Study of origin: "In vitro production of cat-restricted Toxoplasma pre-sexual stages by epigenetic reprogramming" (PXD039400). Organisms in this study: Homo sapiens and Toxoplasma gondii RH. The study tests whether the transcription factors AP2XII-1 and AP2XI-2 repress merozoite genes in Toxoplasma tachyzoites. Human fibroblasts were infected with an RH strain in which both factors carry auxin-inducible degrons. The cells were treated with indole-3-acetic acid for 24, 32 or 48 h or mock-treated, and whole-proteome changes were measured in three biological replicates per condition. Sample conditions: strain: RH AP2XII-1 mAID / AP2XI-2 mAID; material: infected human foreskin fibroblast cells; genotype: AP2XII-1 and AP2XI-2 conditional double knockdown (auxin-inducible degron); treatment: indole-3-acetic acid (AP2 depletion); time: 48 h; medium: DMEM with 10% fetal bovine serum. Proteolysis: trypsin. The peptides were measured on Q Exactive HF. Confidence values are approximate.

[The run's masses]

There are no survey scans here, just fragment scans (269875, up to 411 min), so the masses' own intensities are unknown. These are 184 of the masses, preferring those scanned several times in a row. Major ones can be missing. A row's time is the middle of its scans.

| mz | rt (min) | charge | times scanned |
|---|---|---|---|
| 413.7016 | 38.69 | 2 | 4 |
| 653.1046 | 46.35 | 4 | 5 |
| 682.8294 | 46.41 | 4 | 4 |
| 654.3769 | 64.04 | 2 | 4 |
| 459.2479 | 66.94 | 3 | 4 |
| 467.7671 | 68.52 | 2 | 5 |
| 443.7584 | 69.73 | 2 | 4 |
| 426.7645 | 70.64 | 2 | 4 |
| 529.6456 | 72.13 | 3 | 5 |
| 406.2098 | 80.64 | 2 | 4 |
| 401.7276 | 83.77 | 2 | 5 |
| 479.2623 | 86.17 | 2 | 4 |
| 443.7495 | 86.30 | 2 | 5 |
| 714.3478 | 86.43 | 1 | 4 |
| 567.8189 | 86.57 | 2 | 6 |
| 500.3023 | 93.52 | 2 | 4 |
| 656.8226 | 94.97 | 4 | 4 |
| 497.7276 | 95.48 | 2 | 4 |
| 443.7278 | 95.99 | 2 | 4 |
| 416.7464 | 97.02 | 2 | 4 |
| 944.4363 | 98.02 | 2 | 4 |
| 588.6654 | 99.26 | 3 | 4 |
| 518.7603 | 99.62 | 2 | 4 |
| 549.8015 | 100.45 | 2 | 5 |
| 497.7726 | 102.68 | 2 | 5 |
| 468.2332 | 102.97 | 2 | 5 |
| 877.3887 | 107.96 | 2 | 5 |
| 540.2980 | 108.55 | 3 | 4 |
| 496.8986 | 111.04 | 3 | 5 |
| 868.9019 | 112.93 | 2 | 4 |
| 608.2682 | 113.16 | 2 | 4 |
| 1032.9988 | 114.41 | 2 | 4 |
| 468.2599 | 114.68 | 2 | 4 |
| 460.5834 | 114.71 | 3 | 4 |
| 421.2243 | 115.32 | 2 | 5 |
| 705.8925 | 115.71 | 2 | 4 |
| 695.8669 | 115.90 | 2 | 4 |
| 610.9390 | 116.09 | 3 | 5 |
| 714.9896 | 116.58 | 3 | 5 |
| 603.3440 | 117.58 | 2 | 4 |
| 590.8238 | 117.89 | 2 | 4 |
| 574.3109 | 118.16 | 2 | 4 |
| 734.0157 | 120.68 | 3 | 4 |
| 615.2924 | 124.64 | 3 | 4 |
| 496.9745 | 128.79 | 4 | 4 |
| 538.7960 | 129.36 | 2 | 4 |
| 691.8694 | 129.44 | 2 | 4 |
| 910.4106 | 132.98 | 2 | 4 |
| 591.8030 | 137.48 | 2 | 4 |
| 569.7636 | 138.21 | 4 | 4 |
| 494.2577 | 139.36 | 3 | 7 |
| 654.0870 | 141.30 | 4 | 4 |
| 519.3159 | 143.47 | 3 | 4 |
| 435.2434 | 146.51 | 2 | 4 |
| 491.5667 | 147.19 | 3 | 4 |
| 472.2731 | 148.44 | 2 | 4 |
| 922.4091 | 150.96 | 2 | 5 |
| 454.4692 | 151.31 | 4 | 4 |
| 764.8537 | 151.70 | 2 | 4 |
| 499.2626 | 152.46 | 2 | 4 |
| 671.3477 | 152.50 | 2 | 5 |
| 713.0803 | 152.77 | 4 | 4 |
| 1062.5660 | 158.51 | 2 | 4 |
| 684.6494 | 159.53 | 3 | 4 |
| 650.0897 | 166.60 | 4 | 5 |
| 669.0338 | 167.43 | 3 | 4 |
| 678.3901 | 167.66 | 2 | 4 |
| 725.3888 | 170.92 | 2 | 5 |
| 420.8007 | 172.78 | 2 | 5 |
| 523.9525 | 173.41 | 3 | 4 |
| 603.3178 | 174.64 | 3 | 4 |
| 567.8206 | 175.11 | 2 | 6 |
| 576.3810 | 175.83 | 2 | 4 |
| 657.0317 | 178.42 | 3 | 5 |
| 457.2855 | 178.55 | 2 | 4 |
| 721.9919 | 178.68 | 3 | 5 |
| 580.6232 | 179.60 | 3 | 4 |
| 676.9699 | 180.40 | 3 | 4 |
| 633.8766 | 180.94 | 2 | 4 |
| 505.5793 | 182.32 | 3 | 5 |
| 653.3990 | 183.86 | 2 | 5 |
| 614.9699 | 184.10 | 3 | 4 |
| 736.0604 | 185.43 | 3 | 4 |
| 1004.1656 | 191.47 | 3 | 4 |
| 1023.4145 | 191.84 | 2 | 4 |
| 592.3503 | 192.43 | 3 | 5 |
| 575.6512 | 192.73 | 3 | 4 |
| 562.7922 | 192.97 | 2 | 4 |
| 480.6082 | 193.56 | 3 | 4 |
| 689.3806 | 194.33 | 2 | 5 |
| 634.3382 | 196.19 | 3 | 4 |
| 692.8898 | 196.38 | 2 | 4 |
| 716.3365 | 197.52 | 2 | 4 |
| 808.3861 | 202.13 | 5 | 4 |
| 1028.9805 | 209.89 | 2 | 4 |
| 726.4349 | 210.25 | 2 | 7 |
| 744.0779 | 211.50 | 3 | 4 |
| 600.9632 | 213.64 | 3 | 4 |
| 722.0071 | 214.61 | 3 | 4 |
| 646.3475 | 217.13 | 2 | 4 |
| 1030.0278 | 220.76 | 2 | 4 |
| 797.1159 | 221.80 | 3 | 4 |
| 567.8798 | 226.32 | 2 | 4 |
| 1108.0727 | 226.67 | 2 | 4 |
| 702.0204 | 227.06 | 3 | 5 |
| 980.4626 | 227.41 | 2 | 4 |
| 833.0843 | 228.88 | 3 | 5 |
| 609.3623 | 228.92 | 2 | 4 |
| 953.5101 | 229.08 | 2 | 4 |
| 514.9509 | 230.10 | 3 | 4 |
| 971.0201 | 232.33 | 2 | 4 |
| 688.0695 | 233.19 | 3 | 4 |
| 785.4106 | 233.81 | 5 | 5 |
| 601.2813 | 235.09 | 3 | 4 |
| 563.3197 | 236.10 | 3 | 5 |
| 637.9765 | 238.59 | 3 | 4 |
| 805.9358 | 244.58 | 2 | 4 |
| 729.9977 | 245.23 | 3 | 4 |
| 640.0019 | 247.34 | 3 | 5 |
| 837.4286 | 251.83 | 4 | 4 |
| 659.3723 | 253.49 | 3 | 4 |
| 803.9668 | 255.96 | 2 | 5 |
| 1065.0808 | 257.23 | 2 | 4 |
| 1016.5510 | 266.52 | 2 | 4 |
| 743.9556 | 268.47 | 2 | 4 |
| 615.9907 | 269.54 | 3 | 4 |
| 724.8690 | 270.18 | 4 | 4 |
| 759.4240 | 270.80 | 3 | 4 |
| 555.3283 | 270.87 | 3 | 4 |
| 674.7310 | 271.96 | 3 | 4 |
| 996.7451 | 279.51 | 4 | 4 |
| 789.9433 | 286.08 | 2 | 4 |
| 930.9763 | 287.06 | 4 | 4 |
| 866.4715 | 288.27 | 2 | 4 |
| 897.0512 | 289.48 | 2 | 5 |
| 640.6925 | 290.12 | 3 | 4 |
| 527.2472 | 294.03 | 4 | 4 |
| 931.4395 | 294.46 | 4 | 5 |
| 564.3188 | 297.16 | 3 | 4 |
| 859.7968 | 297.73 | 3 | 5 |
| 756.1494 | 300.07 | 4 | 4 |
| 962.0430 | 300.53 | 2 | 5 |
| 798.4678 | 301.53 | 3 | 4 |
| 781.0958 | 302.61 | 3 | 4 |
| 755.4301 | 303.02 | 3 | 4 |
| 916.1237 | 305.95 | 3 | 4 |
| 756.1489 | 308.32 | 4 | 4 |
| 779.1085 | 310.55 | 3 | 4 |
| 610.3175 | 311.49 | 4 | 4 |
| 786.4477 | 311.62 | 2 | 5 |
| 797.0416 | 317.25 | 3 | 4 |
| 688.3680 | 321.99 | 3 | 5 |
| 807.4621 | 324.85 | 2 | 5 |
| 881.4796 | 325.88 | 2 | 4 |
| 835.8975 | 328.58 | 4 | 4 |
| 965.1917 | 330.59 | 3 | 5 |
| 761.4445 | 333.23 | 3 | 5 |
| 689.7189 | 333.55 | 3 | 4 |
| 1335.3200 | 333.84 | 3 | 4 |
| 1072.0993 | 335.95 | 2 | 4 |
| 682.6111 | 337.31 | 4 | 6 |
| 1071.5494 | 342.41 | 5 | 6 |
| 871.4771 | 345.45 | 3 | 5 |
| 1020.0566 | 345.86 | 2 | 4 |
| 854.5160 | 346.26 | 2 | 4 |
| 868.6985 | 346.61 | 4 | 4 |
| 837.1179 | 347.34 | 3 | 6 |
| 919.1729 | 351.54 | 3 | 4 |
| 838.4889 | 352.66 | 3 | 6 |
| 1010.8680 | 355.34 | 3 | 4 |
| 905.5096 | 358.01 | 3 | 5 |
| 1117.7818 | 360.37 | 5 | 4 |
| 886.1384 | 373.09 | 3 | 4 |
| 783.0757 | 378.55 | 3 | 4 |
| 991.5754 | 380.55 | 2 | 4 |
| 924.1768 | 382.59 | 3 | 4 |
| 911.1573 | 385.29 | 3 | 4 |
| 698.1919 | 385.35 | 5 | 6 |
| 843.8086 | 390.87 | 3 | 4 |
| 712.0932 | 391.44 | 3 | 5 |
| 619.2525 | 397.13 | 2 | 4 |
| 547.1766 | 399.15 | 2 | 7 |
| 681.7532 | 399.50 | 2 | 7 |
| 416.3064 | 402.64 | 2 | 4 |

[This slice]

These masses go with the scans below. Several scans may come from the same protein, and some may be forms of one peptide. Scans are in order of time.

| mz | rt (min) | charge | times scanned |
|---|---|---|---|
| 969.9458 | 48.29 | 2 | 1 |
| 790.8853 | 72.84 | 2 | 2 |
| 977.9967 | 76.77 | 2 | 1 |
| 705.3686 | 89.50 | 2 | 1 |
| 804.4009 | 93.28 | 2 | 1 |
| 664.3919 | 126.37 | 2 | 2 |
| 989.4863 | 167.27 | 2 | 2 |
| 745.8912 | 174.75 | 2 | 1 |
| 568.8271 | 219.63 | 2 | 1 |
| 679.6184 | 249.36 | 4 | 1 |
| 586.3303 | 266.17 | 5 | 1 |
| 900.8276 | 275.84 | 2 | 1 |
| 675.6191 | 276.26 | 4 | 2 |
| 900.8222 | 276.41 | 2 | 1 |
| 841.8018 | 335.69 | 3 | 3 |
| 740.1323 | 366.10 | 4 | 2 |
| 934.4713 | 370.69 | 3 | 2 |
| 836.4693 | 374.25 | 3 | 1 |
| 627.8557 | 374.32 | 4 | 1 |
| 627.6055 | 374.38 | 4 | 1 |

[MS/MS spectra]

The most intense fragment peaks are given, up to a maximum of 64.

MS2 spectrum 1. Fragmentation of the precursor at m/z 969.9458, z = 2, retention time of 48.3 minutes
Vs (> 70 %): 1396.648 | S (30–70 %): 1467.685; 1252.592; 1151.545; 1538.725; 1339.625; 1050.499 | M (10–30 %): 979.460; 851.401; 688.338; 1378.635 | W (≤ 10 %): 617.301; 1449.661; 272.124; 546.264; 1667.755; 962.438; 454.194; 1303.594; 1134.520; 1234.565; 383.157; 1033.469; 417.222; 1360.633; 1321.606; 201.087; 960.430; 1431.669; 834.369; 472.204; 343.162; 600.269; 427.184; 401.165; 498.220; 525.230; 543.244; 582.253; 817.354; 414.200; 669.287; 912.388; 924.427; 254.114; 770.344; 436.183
Call: EAAEAAGSTTAQYAAEQNR
ID confidence: firm
Protein: pyruvate kinase (TGRH88_003130, A0A7J6KDP8, Toxoplasma gondii)
Fragment assignments:
* 417.222 = y3
* 546.264 = y4
* 617.301 = y5
* 688.338 = y6
* 851.401 = y7
* 979.460 = y8
* 1050.499 = y9
* 1151.545 = y10
* 1252.592 = y11
* 1339.625 = y12
* 1396.648 = y13
* 1467.685 = y14
* 1538.725 = y15
* 1667.755 = y16
* 201.087 = b2
* 272.124 = b3
* 401.165 = b4
* 472.204 = b5
* 543.244 = b6
* 600.269 = b7
* 960.430 = b11
* 962.438 = y8-17
* 1033.469 = y9-17
* 1134.520 = y10-17
* 1321.606 = y12-18
* 1378.635 = y13-18
* 1449.661 = y14-18
* 254.114 = b3-18
* 383.157 = b4-18
* 454.194 = b5-18
* 525.230 = b6-18
* 582.253 = b7-18
* 669.287 = b8-18
* 343.162 = internal AAEA

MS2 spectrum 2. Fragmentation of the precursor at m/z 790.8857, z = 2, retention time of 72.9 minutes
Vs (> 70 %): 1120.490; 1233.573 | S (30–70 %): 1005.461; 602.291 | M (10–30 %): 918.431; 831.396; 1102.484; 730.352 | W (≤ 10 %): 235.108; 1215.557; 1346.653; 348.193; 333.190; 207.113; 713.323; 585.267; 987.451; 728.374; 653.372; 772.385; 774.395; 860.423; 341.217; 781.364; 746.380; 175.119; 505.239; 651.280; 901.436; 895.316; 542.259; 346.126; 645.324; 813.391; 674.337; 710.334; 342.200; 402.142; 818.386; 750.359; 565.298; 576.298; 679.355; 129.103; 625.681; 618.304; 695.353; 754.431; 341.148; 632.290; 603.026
Call: SFILDSSTQPGDASR
ID confidence: firm
Protein: pyruvate kinase (TGRH88_003130, A0A7J6KDP8, Toxoplasma gondii)
Fragment assignments:
* 175.119 = y1
* 333.190 = y3
* 505.239 = y5
* 602.291 = y6
* 730.352 = y7
* 831.396 = y8
* 918.431 = y9
* 1005.461 = y10
* 1120.490 = y11
* 1233.573 = y12
* 1346.653 = y13
* 235.108 = b2
* 348.193 = b3
* 576.298 = b5
* 585.267 = y6-17
* 713.323 = y7-17
* 813.391 = y8-18
* 987.451 = y10-18
* 1102.484 = y11-18
* 1215.557 = y12-18
* 645.324 = b6-18
* 207.113 = a2
* 341.148 = internal PGDA

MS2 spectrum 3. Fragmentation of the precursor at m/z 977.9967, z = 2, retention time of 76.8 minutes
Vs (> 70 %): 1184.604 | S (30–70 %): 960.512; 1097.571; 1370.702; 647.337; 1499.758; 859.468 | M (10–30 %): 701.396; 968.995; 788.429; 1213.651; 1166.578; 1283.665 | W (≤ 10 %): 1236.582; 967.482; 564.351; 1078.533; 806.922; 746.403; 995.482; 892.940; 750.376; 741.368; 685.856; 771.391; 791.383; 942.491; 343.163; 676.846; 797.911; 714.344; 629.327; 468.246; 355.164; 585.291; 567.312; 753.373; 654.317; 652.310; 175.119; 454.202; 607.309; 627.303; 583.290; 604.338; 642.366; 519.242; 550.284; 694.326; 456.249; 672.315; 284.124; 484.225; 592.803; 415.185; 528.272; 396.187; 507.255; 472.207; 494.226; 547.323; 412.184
Call: GLGDIESVSHTASPGSSVVR
ID confidence: firm
Protein: pyruvate kinase (TGRH88_003130, A0A7J6KDP8, Toxoplasma gondii)
Fragment assignments:
* 175.119 = y1
* 547.323 = y5
* 604.338 = y6
* 701.396 = y7
* 788.429 = y8
* 859.468 = y9
* 960.512 = y10
* 1097.571 = y11
* 1184.604 = y12
* 592.803 = y12^2
* 1283.665 = y13
* 1370.702 = y14
* 685.856 = y14^2
* 1499.758 = y15
* 750.376 = y15^2
* 806.922 = y16^2
* 892.940 = y18^2
* 343.163 = b4
* 456.249 = b5
* 585.291 = b6
* 672.315 = b7
* 771.391 = b8
* 995.482 = b10
* 942.491 = y10-18
* 1166.578 = y12-18
* 676.846 = y14-18^2
* 741.368 = y15-18^2
* 797.911 = y16-18^2
* 654.317 = b7-18
* 753.373 = b8-18
* 1078.533 = b11-18
* 1236.582 = b13-18
* 967.482 = a10
* 968.995 = prec-18^2
* 415.185 = internal GDIE

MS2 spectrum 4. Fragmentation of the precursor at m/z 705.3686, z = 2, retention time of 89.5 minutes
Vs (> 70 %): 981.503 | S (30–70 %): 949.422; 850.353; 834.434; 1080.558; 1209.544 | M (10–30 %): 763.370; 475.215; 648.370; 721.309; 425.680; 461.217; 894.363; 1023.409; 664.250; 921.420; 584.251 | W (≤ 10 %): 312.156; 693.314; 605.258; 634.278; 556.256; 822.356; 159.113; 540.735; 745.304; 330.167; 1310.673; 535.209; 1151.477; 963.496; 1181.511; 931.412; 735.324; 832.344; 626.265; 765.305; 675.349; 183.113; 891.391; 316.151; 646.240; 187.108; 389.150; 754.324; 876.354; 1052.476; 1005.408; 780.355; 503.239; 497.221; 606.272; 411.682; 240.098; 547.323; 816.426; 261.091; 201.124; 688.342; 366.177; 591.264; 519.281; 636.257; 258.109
Call: VTEVFADTTALSR
ID confidence: firm
Protein: pyruvate kinase (TGRH88_003130, A0A7J6KDP8, Toxoplasma gondii)
Fragment assignments:
* 547.323 = y5
* 648.370 = y6
* 834.434 = y8
* 981.503 = y9
* 1310.673 = y12
* 201.124 = b2
* 330.167 = b3
* 816.426 = y8-18
* 963.496 = y9-18
* 183.113 = b2-18
* 312.156 = b3-18

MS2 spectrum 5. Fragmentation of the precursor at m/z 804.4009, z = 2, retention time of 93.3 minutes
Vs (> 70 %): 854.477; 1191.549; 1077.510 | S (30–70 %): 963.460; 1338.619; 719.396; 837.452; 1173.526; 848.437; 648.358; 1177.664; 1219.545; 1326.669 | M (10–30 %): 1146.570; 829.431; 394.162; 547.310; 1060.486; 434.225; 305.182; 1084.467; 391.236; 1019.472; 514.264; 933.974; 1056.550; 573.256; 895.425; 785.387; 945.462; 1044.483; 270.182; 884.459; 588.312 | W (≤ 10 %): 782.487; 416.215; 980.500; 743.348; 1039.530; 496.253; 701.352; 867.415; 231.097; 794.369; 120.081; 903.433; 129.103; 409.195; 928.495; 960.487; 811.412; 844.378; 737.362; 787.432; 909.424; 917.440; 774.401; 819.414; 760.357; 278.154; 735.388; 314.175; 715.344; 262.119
Call: LGVFNNDEATLETGK
ID confidence: firm
Protein: pyruvate kinase (TGRH88_003130, A0A7J6KDP8, Toxoplasma gondii)
Fragment assignments:
* 305.182 = y3
* 434.225 = y4
* 547.310 = y5
* 648.358 = y6
* 719.396 = y7
* 848.437 = y8
* 963.460 = y9
* 1077.510 = y10
* 1191.549 = y11
* 1338.619 = y12
* 270.182 = b3
* 760.357 = b7
* 129.103 = y1-18
* 416.215 = y4-18
* 945.462 = y9-18
* 1060.486 = y10-17
* 514.264 = b5-17
* 231.097 = internal ET
* 262.119 = internal FN
* 120.081 = F immonium

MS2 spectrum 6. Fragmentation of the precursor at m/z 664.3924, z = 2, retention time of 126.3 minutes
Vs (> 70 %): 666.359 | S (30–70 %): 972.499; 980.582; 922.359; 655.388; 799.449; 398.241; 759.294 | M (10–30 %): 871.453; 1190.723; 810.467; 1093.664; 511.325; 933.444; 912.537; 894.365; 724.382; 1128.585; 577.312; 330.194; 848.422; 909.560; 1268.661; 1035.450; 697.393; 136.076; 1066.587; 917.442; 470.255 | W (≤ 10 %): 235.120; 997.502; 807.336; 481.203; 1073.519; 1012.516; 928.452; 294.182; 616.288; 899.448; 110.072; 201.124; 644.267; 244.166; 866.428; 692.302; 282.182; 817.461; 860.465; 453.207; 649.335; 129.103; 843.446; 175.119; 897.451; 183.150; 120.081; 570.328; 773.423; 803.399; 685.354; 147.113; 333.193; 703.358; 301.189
Call: HPIAVLADLPGPK
ID confidence: firm
Protein: pyruvate kinase (TGRH88_003130, A0A7J6KDP8, Toxoplasma gondii)
Fragment assignments:
* 147.113 = y1
* 244.166 = y2
* 301.189 = y3
* 398.241 = y4
* 511.325 = y5
* 697.393 = y7
* 810.467 = y8
* 980.582 = y10
* 1093.664 = y11
* 1190.723 = y12
* 235.120 = b2
* 817.461 = b8
* 129.103 = y1-18
* 330.194 = b3-18
* 799.449 = b8-18
* 912.537 = b9-18
* 655.388 = prec-18^2
* 282.182 = internal PIA
* 110.072 = H immonium

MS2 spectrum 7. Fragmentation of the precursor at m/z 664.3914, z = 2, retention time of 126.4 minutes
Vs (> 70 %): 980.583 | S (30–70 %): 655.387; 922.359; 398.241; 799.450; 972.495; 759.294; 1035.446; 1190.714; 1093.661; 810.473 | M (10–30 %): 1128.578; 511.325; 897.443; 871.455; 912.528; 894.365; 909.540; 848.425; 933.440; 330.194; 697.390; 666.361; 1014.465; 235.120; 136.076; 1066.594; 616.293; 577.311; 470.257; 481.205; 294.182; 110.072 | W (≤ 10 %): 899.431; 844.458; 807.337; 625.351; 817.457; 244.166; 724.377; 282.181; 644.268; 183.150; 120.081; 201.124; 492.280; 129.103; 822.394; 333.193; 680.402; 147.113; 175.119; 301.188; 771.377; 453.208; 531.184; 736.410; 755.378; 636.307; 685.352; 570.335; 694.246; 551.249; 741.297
The same precursor as scan 6 and at about the same time. Shared peaks include that scan's y3, y4, y5, y7, y8, y10, y11 and y12.
Call: HPIAVLADLPGPK
ID confidence: firm
Protein: pyruvate kinase (TGRH88_003130, A0A7J6KDP8, Toxoplasma gondii)
Fragment assignments:
* 147.113 = y1
* 244.166 = y2
* 301.188 = y3
* 398.241 = y4
* 511.325 = y5
* 697.390 = y7
* 810.473 = y8
* 909.540 = y9
* 980.583 = y10
* 1093.661 = y11
* 1190.714 = y12
* 235.120 = b2
* 817.457 = b8
* 129.103 = y1-18
* 330.194 = b3-18
* 799.450 = b8-18
* 912.528 = b9-18
* 655.387 = prec-18^2
* 282.181 = internal PIA
* 110.072 = H immonium

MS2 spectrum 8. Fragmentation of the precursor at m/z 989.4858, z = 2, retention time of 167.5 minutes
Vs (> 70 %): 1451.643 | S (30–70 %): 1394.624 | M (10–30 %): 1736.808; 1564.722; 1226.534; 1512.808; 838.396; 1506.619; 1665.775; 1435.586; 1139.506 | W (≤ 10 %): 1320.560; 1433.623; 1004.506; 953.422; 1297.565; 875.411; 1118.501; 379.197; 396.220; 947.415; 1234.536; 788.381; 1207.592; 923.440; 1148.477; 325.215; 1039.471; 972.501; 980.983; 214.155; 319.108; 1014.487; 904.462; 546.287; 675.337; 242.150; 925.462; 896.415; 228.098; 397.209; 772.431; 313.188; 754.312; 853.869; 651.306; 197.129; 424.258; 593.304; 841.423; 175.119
Call: QIATIGPASWDYEEIER
ID confidence: firm
Protein: pyruvate kinase (TGRH88_003130, A0A7J6KDP8, Toxoplasma gondii)
Fragment assignments:
* 175.119 = y1
* 546.287 = y4
* 675.337 = y5
* 838.396 = y6
* 953.422 = y7
* 1139.506 = y8
* 1226.534 = y9
* 1297.565 = y10
* 1394.624 = y11
* 1451.643 = y12
* 1564.722 = y13
* 1665.775 = y14
* 1736.808 = y15
* 925.462 = y16^2
* 242.150 = b2
* 313.188 = b3
* 1433.623 = y12-18
* 396.220 = b4-18
* 397.209 = b4-17
* 214.155 = a2

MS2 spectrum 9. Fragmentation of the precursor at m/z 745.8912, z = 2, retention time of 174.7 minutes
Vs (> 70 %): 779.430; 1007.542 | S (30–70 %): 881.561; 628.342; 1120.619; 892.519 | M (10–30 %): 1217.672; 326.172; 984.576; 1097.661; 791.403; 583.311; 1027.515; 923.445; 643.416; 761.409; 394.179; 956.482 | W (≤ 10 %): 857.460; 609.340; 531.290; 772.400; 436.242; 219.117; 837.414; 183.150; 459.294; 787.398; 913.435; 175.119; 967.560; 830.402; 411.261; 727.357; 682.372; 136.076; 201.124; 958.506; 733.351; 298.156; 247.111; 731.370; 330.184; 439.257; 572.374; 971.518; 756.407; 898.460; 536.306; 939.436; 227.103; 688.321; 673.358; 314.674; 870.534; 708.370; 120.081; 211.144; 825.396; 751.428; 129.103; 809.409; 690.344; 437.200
Call: SGEPLDLPVFTSTK
ID confidence: firm
Protein: pyruvate kinase (TGRH88_003130, A0A7J6KDP8, Toxoplasma gondii)
Fragment assignments:
* 436.242 = y4
* 583.311 = y5
* 682.372 = y6
* 779.430 = y7
* 892.519 = y8
* 1007.542 = y9
* 1120.619 = y10
* 1217.672 = y11
* 609.340 = y11^2
* 809.409 = b8
* 129.103 = y1-18
* 761.409 = y7-18
* 791.403 = b8-18
* 183.150 = internal PL-28
* 211.144 = internal PL
* 227.103 = internal EP
* 326.172 = internal PLD
* 437.200 = internal FTST
* 439.257 = internal PLDL
* 536.306 = internal PLDLP
* 120.081 = F immonium

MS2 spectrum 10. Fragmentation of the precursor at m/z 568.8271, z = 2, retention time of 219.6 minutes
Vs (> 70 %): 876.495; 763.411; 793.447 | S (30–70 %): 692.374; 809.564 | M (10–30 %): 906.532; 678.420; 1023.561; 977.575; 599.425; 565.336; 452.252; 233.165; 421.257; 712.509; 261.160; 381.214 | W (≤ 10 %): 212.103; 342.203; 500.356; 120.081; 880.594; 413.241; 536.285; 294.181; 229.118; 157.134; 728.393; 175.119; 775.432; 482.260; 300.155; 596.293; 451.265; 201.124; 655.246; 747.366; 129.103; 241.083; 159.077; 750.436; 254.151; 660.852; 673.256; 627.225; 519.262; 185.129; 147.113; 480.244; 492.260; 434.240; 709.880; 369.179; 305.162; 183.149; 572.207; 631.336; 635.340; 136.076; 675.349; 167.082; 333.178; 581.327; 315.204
Call: LFLAGVDVFR
ID confidence: firm
Protein: pyruvate kinase (TGRH88_003130, A0A7J6KDP8, Toxoplasma gondii)
Fragment assignments:
* 175.119 = y1
* 421.257 = y3
* 536.285 = y4
* 692.374 = y6
* 763.411 = y7
* 876.495 = y8
* 1023.561 = y9
* 261.160 = b2
* 305.162 = y2-17
* 519.262 = y4-17
* 675.349 = y6-17
* 233.165 = a2
* 157.134 = internal LA-28
* 185.129 = internal LA
* 120.081 = F immonium
Probable co-eluting peptide: ASAIDLLASFK, charge 2, m/z 568.33; its peaks: y1 147.113, b2 159.077, y2 294.181, y3 381.214, y4 452.252, y5 565.336, y6 678.420, y7 793.447, y8 906.532, y9 977.575

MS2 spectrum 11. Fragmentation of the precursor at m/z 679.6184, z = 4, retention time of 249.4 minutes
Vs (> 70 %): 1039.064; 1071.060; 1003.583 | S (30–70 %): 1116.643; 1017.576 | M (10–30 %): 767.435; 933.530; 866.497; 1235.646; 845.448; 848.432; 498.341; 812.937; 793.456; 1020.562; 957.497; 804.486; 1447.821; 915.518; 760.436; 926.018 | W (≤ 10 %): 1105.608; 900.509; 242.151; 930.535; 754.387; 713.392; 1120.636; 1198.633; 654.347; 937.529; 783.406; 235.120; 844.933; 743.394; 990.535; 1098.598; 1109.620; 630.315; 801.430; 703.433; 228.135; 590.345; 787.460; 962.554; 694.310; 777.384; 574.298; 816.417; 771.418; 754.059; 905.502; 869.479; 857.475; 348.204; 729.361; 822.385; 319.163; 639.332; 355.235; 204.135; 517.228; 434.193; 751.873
Call: VQLPHPEILSVLRPDDIVLM[Oxidation]DDGK
ID confidence: good
Protein: pyruvate kinase (TGRH88_003130, A0A7J6KDP8, Toxoplasma gondii)
Fragment assignments:
* 204.135 = y2
* 319.163 = y3
* 434.193 = y4
* 694.310 = y6
* 751.873 = y13^2
* 844.933 = y15^2
* 1071.060 = y19^2
* 228.135 = b2
* 801.430 = b7
* 905.502 = b16^2
* 517.228 = y5-64
* 630.315 = y6-64
* 957.497 = y9-64
* 812.937 = y15-64^2
* 1039.064 = y19-64^2
* 1235.646 = y22-18^2

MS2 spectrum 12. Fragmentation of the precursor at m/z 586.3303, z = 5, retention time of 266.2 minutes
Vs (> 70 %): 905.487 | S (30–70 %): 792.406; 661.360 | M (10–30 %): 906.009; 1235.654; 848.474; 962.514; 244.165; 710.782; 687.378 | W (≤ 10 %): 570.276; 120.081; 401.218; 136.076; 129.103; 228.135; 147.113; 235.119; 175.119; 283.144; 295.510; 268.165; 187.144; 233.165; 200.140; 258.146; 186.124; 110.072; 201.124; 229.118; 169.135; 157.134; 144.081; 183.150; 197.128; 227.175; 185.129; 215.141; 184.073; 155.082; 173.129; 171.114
Call: VQLPHPEILSVLRPDDIVLMDDGKVK with an M+1 precursor
ID confidence: tentative
Protein: pyruvate kinase (TGRH88_003130, A0A7J6KDP8, Toxoplasma gondii), if the peptide is right
Fragment assignments:
* 147.113 = y1
* 661.360 = y6
* 792.406 = y7
* 905.487 = y8
* 228.135 = b2
* 401.218 = b7^2
* 129.103 = y1-18
* 848.474 = y15-18^2
* 200.140 = a2
* 173.129 = internal LS-28
* 186.124 = internal GK
* 201.124 = internal LS
* 229.118 = internal DI
* 235.119 = internal PH
* 110.072 = H immonium

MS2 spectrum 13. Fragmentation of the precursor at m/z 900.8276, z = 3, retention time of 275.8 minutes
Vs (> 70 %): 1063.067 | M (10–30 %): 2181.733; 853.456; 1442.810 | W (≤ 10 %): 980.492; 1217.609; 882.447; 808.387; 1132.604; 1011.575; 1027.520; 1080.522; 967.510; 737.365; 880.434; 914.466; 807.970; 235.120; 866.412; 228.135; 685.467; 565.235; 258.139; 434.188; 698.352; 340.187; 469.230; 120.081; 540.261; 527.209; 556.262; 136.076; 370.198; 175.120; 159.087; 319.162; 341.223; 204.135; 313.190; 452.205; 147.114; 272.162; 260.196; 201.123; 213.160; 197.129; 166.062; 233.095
Call: VQLPHPEILSVLRPDDIVLMDDGK with an M+1 precursor
ID confidence: good
Protein: pyruvate kinase (TGRH88_003130, A0A7J6KDP8, Toxoplasma gondii)
Fragment assignments:
* 147.114 = y1
* 204.135 = y2
* 319.162 = y3
* 434.188 = y4
* 565.235 = y5
* 1063.067 = y19^2
* 228.135 = b2
* 341.223 = b3
* 1011.575 = b18^2
* 340.187 = internal PEI

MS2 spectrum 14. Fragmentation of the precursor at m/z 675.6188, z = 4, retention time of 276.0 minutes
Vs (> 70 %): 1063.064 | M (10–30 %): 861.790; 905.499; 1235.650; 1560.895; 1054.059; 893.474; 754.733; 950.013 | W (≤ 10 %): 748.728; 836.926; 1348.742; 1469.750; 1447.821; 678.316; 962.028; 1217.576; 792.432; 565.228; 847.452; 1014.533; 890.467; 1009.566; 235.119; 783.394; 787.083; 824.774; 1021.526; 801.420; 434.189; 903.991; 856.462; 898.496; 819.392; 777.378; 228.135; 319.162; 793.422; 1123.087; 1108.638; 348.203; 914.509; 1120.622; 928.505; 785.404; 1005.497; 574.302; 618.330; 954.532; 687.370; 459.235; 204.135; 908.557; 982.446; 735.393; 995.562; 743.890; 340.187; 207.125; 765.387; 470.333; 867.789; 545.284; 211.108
Compared with scan 11, the neutral mass is about 16.00 Da lighter. Shared peaks include that scan's b2, b7, b16^2, y2, y3 and y4. Shifted by that mass, divided by the ion's charge: scan 11's y6 to 678.316, y13^2 to 743.890, y15^2 to 836.926, y19^2 to 1063.064.
Call: VQLPHPEILSVLRPDDIVLMDDGK
ID confidence: firm
Protein: pyruvate kinase (TGRH88_003130, A0A7J6KDP8, Toxoplasma gondii)
Fragment assignments:
* 204.135 = y2
* 319.162 = y3
* 434.189 = y4
* 565.228 = y5
* 678.316 = y6
* 777.378 = y7
* 890.467 = y8
* 1005.497 = y9
* 1217.576 = y11
* 743.890 = y13^2
* 793.422 = y14^2
* 836.926 = y15^2
* 893.474 = y16^2
* 950.013 = y17^2
* 1014.533 = y18^2
* 1063.064 = y19^2
* 754.733 = y20^3
* 787.083 = y21^3
* 824.774 = y22^3
* 228.135 = b2
* 801.420 = b7
* 914.509 = b8
* 905.499 = b16^2
* 962.028 = b17^2
* 1469.750 = y13-17
* 1054.059 = y19-18^2
* 1123.087 = y20-17^2
* 211.108 = b2-17
* 207.125 = internal PH-28
* 235.119 = internal PH
* 340.187 = internal PEI
* 348.203 = internal LPH
* 574.302 = internal PHPEI

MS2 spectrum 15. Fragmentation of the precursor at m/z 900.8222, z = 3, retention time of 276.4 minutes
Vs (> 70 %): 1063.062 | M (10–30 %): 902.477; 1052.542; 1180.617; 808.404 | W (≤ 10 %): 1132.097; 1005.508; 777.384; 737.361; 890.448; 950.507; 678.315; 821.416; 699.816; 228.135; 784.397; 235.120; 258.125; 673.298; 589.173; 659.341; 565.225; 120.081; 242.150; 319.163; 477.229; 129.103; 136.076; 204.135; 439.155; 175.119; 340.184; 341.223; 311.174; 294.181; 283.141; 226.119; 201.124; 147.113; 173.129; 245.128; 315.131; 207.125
Call: VQLPHPEILSVLRPDDIVLMDDGK with an M+1 precursor
ID confidence: good
Protein: pyruvate kinase (TGRH88_003130, A0A7J6KDP8, Toxoplasma gondii)
Fragment assignments:
* 147.113 = y1
* 204.135 = y2
* 319.163 = y3
* 565.225 = y5
* 678.315 = y6
* 777.384 = y7
* 1005.508 = y9
* 1063.062 = y19^2
* 228.135 = b2
* 341.223 = b3
* 129.103 = y1-18
* 784.397 = b7-17
* 173.129 = internal LS-28
* 201.124 = internal LS
* 207.125 = internal PH-28
* 235.120 = internal PH
* 242.150 = internal QL

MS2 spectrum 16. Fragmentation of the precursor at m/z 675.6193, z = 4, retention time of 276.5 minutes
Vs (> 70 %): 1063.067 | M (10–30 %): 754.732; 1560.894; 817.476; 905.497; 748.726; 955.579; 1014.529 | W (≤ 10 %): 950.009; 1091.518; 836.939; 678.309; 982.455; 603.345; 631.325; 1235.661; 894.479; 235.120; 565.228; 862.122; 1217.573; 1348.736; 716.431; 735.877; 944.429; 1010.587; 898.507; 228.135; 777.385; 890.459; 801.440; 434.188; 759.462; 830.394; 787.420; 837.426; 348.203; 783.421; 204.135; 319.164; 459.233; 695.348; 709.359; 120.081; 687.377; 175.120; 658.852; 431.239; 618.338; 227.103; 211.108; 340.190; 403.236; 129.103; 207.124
Same precursor as scan 14. The peaks in common include scan 14's y7, y8, y11, y15^2, y17^2, y18^2, y19^2 and y20^3.
Call: VQLPHPEILSVLRPDDIVLMDDGK
ID confidence: firm
Protein: pyruvate kinase (TGRH88_003130, A0A7J6KDP8, Toxoplasma gondii)
Fragment assignments:
* 204.135 = y2
* 319.164 = y3
* 434.188 = y4
* 565.228 = y5
* 678.309 = y6
* 777.385 = y7
* 890.459 = y8
* 1217.573 = y11
* 836.939 = y15^2
* 950.009 = y17^2
* 1014.529 = y18^2
* 1063.067 = y19^2
* 754.732 = y20^3
* 228.135 = b2
* 801.440 = b7
* 905.497 = b16^2
* 129.103 = y1-18
* 211.108 = b2-17
* 783.421 = b7-18
* 1010.587 = b9-17
* 207.124 = internal PH-28
* 227.103 = internal PE
* 235.120 = internal PH
* 340.190 = internal PEI
* 348.203 = internal LPH

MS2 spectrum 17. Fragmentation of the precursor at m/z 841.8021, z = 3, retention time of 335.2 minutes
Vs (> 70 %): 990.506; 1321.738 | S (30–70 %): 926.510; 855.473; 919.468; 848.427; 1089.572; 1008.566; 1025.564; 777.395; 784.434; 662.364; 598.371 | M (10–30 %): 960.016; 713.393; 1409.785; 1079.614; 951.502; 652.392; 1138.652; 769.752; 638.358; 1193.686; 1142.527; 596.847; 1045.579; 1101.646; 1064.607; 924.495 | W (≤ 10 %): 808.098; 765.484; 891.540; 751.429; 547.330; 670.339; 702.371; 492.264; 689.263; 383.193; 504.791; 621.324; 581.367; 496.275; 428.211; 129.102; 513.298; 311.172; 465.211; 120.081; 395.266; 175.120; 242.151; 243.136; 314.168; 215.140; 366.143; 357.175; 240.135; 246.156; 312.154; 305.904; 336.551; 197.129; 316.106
Call: IEKPIALENIAEIVAAADGIM[Oxidation]VAR
ID confidence: firm
Protein: pyruvate kinase (TGRH88_003130, A0A7J6KDP8, Toxoplasma gondii)
Fragment assignments:
* 175.120 = y1
* 246.156 = y2
* 492.264 = y4
* 662.364 = y6
* 777.395 = y7
* 848.427 = y8
* 919.468 = y9
* 990.506 = y10
* 1089.572 = y11
* 243.136 = b2
* 581.367 = b5
* 652.392 = b6
* 765.484 = b7
* 1008.566 = b9
* 504.791 = b9^2
* 596.847 = b11^2
* 1321.738 = b12
* 960.016 = b19^2
* 598.371 = y6-64
* 713.393 = y7-64
* 784.434 = y8-64
* 855.473 = y9-64
* 926.510 = y10-64
* 1138.652 = y12-64
* 496.275 = b9-17^2
* 951.502 = b19-17^2
* 215.140 = a2
* 242.151 = internal VAA
* 314.168 = internal ALE
* 357.175 = internal LEN
* 395.266 = internal PIAL
* 428.211 = internal ALEN

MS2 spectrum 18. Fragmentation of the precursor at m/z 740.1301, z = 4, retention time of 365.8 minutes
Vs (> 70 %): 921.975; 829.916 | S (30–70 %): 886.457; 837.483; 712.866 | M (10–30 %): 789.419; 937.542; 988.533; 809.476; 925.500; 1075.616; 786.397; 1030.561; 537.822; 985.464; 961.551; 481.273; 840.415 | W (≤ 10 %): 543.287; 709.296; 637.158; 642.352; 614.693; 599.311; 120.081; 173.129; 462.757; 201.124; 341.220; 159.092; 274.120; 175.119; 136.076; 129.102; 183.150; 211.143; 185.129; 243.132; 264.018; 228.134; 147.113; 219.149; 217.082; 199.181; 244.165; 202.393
Call: TVASWGVDWIALSFVQSADDVHELRR
ID confidence: good
Protein: pyruvate kinase (TGRH88_003130, A0A7J6KDP8, Toxoplasma gondii)
Fragment assignments:
* 175.119 = y1
* 809.476 = y6
* 462.757 = y7^2
* 712.866 = y12^2
* 786.397 = y13^2
* 829.916 = y14^2
* 886.457 = y15^2
* 921.975 = y16^2
* 201.124 = b2
* 173.129 = a2
* 244.165 = a3
* 185.129 = internal IA
* 228.134 = internal VQ
* 243.132 = internal EL
* 274.120 = internal SW
* 120.081 = F immonium
* 159.092 = W immonium

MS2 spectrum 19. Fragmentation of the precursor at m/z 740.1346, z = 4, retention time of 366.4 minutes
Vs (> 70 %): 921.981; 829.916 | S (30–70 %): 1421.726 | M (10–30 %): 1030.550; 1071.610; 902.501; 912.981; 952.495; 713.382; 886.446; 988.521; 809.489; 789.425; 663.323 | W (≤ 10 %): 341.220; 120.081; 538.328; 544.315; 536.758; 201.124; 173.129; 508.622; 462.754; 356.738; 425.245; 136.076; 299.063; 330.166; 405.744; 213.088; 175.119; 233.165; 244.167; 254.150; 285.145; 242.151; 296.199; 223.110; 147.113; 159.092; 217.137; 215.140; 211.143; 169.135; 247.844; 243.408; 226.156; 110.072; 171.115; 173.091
The same precursor as scan 18. Shared peaks include scan 18's b2, y1, y6, y7^2, y14^2, y15^2 and y16^2.
Call: TVASWGVDWIALSFVQSADDVHELRR
ID confidence: good
Protein: pyruvate kinase (TGRH88_003130, A0A7J6KDP8, Toxoplasma gondii)
Fragment assignments:
* 175.119 = y1
* 809.489 = y6
* 462.754 = y7^2
* 663.323 = y11^2
* 829.916 = y14^2
* 886.446 = y15^2
* 921.981 = y16^2
* 201.124 = b2
* 912.981 = y16-18^2
* 254.150 = b3-18
* 173.129 = a2
* 244.167 = a3
* 171.115 = internal VA
* 110.072 = H immonium
* 120.081 = F immonium
* 159.092 = W immonium

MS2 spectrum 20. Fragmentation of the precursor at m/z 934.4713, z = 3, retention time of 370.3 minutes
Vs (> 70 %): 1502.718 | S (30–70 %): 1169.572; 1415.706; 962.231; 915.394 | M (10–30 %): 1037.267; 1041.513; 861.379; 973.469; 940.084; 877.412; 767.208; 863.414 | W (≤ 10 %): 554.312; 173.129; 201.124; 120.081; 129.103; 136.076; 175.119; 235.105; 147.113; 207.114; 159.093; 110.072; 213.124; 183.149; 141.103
Call: TVASWGVDWIALSFVQSADDVHELR
ID confidence: good
Protein: pyruvate kinase (TGRH88_003130, A0A7J6KDP8, Toxoplasma gondii)
Fragment assignments:
* 175.119 = y1
* 554.312 = y4
* 1041.513 = y9
* 1169.572 = y10
* 1415.706 = y12
* 1502.718 = y13
* 201.124 = b2
* 173.129 = a2
* 110.072 = H immonium
* 120.081 = F immonium
* 159.093 = W immonium

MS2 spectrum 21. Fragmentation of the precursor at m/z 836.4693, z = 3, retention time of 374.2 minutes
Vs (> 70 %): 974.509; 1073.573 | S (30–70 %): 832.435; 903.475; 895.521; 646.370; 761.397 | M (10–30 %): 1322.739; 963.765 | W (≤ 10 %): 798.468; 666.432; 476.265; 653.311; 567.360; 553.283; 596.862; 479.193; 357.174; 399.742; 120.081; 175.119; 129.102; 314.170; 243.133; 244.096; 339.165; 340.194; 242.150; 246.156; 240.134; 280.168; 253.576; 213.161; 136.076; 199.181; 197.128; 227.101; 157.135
Relative to scan 17, the neutral mass is about 16.00 Da lighter. Recurring here: that scan's b2, y1 and y2. Moved by the same mass: scan 17's y4 to 476.265, y6 to 646.370, y7 to 761.397, y8 to 832.435, y9 to 903.475.
Call: IEKPIALENIAEIVAAADGIMVAR
ID confidence: good
Protein: pyruvate kinase (TGRH88_003130, A0A7J6KDP8, Toxoplasma gondii)
Fragment assignments:
* 175.119 = y1
* 246.156 = y2
* 476.265 = y4
* 646.370 = y6
* 761.397 = y7
* 832.435 = y8
* 903.475 = y9
* 974.509 = y10
* 1073.573 = y11
* 243.133 = b2
* 213.161 = internal IV
* 242.150 = internal VAA
* 314.170 = internal ALE
* 339.165 = internal LEN-18
* 357.174 = internal LEN

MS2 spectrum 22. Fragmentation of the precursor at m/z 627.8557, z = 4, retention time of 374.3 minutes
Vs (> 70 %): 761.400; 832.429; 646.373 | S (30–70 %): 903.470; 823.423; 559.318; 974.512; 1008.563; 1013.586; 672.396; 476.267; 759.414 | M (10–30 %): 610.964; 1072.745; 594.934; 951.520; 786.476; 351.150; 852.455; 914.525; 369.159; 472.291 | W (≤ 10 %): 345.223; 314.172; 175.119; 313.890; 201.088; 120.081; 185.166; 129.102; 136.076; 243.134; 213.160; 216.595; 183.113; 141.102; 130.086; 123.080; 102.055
Call: IEKPIALENIAEIVAAADGIMVAR with an M+1 precursor
ID confidence: good
Protein: pyruvate kinase (TGRH88_003130, A0A7J6KDP8, Toxoplasma gondii)
Fragment assignments:
* 175.119 = y1
* 345.223 = y3
* 476.267 = y4
* 646.373 = y6
* 761.400 = y7
* 832.429 = y8
* 903.470 = y9
* 974.512 = y10
* 243.134 = b2
* 1008.563 = b9
* 951.520 = b19-17^2
* 185.166 = internal IV-28
* 201.088 = internal AE
* 213.160 = internal IV
* 314.172 = internal ALE
* 102.055 = E immonium

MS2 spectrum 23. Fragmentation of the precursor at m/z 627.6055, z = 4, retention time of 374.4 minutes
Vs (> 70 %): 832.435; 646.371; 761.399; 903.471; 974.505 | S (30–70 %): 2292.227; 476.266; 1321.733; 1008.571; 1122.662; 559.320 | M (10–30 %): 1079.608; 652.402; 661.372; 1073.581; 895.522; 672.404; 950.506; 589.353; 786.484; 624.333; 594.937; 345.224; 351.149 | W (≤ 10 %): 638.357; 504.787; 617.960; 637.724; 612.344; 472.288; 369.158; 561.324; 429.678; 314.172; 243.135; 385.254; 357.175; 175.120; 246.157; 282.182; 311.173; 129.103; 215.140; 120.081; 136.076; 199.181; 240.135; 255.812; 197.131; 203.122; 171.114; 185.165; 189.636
Same neutral mass as scan 21, at another charge and at about the same time. Shared peaks include that scan's y2, y4, y6, y7, y8, y9, y10 and y11.
Call: IEKPIALENIAEIVAAADGIMVAR
ID confidence: firm
Protein: pyruvate kinase (TGRH88_003130, A0A7J6KDP8, Toxoplasma gondii)
Fragment assignments:
* 175.120 = y1
* 246.157 = y2
* 345.224 = y3
* 476.266 = y4
* 589.353 = y5
* 646.371 = y6
* 761.399 = y7
* 832.435 = y8
* 903.471 = y9
* 974.505 = y10
* 1073.581 = y11
* 243.135 = b2
* 652.402 = b6
* 1008.571 = b9
* 504.787 = b9^2
* 561.324 = b10^2
* 1321.733 = b12
* 661.372 = b12^2
* 282.182 = b5-18^2
* 215.140 = a2
* 171.114 = internal VA
* 314.172 = internal ALE
* 357.175 = internal LEN

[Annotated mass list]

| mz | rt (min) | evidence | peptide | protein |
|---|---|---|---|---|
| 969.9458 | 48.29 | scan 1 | EAAEAAGSTTAQYAAEQNR | pyruvate kinase (A0A7J6KDP8) |
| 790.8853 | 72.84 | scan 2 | SFILDSSTQPGDASR | pyruvate kinase (A0A7J6KDP8) |
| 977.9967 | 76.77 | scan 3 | GLGDIESVSHTASPGSSVVR | pyruvate kinase (A0A7J6KDP8) |
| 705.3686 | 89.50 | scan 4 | VTEVFADTTALSR | pyruvate kinase (A0A7J6KDP8) |
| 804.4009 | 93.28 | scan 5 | LGVFNNDEATLETGK | pyruvate kinase (A0A7J6KDP8) |
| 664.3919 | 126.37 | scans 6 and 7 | HPIAVLADLPGPK | pyruvate kinase (A0A7J6KDP8) |
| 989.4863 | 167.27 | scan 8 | QIATIGPASWDYEEIER | pyruvate kinase (A0A7J6KDP8) |
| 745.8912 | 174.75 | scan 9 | SGEPLDLPVFTSTK | pyruvate kinase (A0A7J6KDP8) |
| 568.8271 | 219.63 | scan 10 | LFLAGVDVFR | pyruvate kinase (A0A7J6KDP8) |
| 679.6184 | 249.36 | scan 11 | VQLPHPEILSVLRPDDIVLM[Oxidation]DDGK | pyruvate kinase (A0A7J6KDP8) |
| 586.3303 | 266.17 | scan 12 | VQLPHPEILSVLRPDDIVLMDDGKVK with an M+1 precursor (uncertain) | pyruvate kinase (A0A7J6KDP8), if the peptide is right |
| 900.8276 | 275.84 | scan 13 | VQLPHPEILSVLRPDDIVLMDDGK with an M+1 precursor | pyruvate kinase (A0A7J6KDP8) |
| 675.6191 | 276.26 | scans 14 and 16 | VQLPHPEILSVLRPDDIVLMDDGK | pyruvate kinase (A0A7J6KDP8) |
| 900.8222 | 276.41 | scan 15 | VQLPHPEILSVLRPDDIVLMDDGK with an M+1 precursor | pyruvate kinase (A0A7J6KDP8) |
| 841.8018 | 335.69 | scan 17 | IEKPIALENIAEIVAAADGIM[Oxidation]VAR | pyruvate kinase (A0A7J6KDP8) |
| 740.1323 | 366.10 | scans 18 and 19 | TVASWGVDWIALSFVQSADDVHELRR | pyruvate kinase (A0A7J6KDP8) |
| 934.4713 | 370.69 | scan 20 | TVASWGVDWIALSFVQSADDVHELR | pyruvate kinase (A0A7J6KDP8) |
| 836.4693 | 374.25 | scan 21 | IEKPIALENIAEIVAAADGIMVAR | pyruvate kinase (A0A7J6KDP8) |
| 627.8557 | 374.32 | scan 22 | IEKPIALENIAEIVAAADGIMVAR with an M+1 precursor | pyruvate kinase (A0A7J6KDP8) |
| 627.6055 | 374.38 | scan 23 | IEKPIALENIAEIVAAADGIMVAR | pyruvate kinase (A0A7J6KDP8) |

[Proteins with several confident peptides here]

- Scans 1, 2, 3, 4, 5, 6, 7, 8, 9, 10, 11, 13, 14, 15, 16, 17, 18, 19, 20, 21, 22 and 23: 13 peptides of pyruvate kinase (TGRH88_003130, A0A7J6KDP8, Toxoplasma gondii). These scans cover residues 337-377, 404-416, 419-472, 477-509, 551-576, 580-598 and 625-648 of its 988 residues. Scan 12 may belong here too.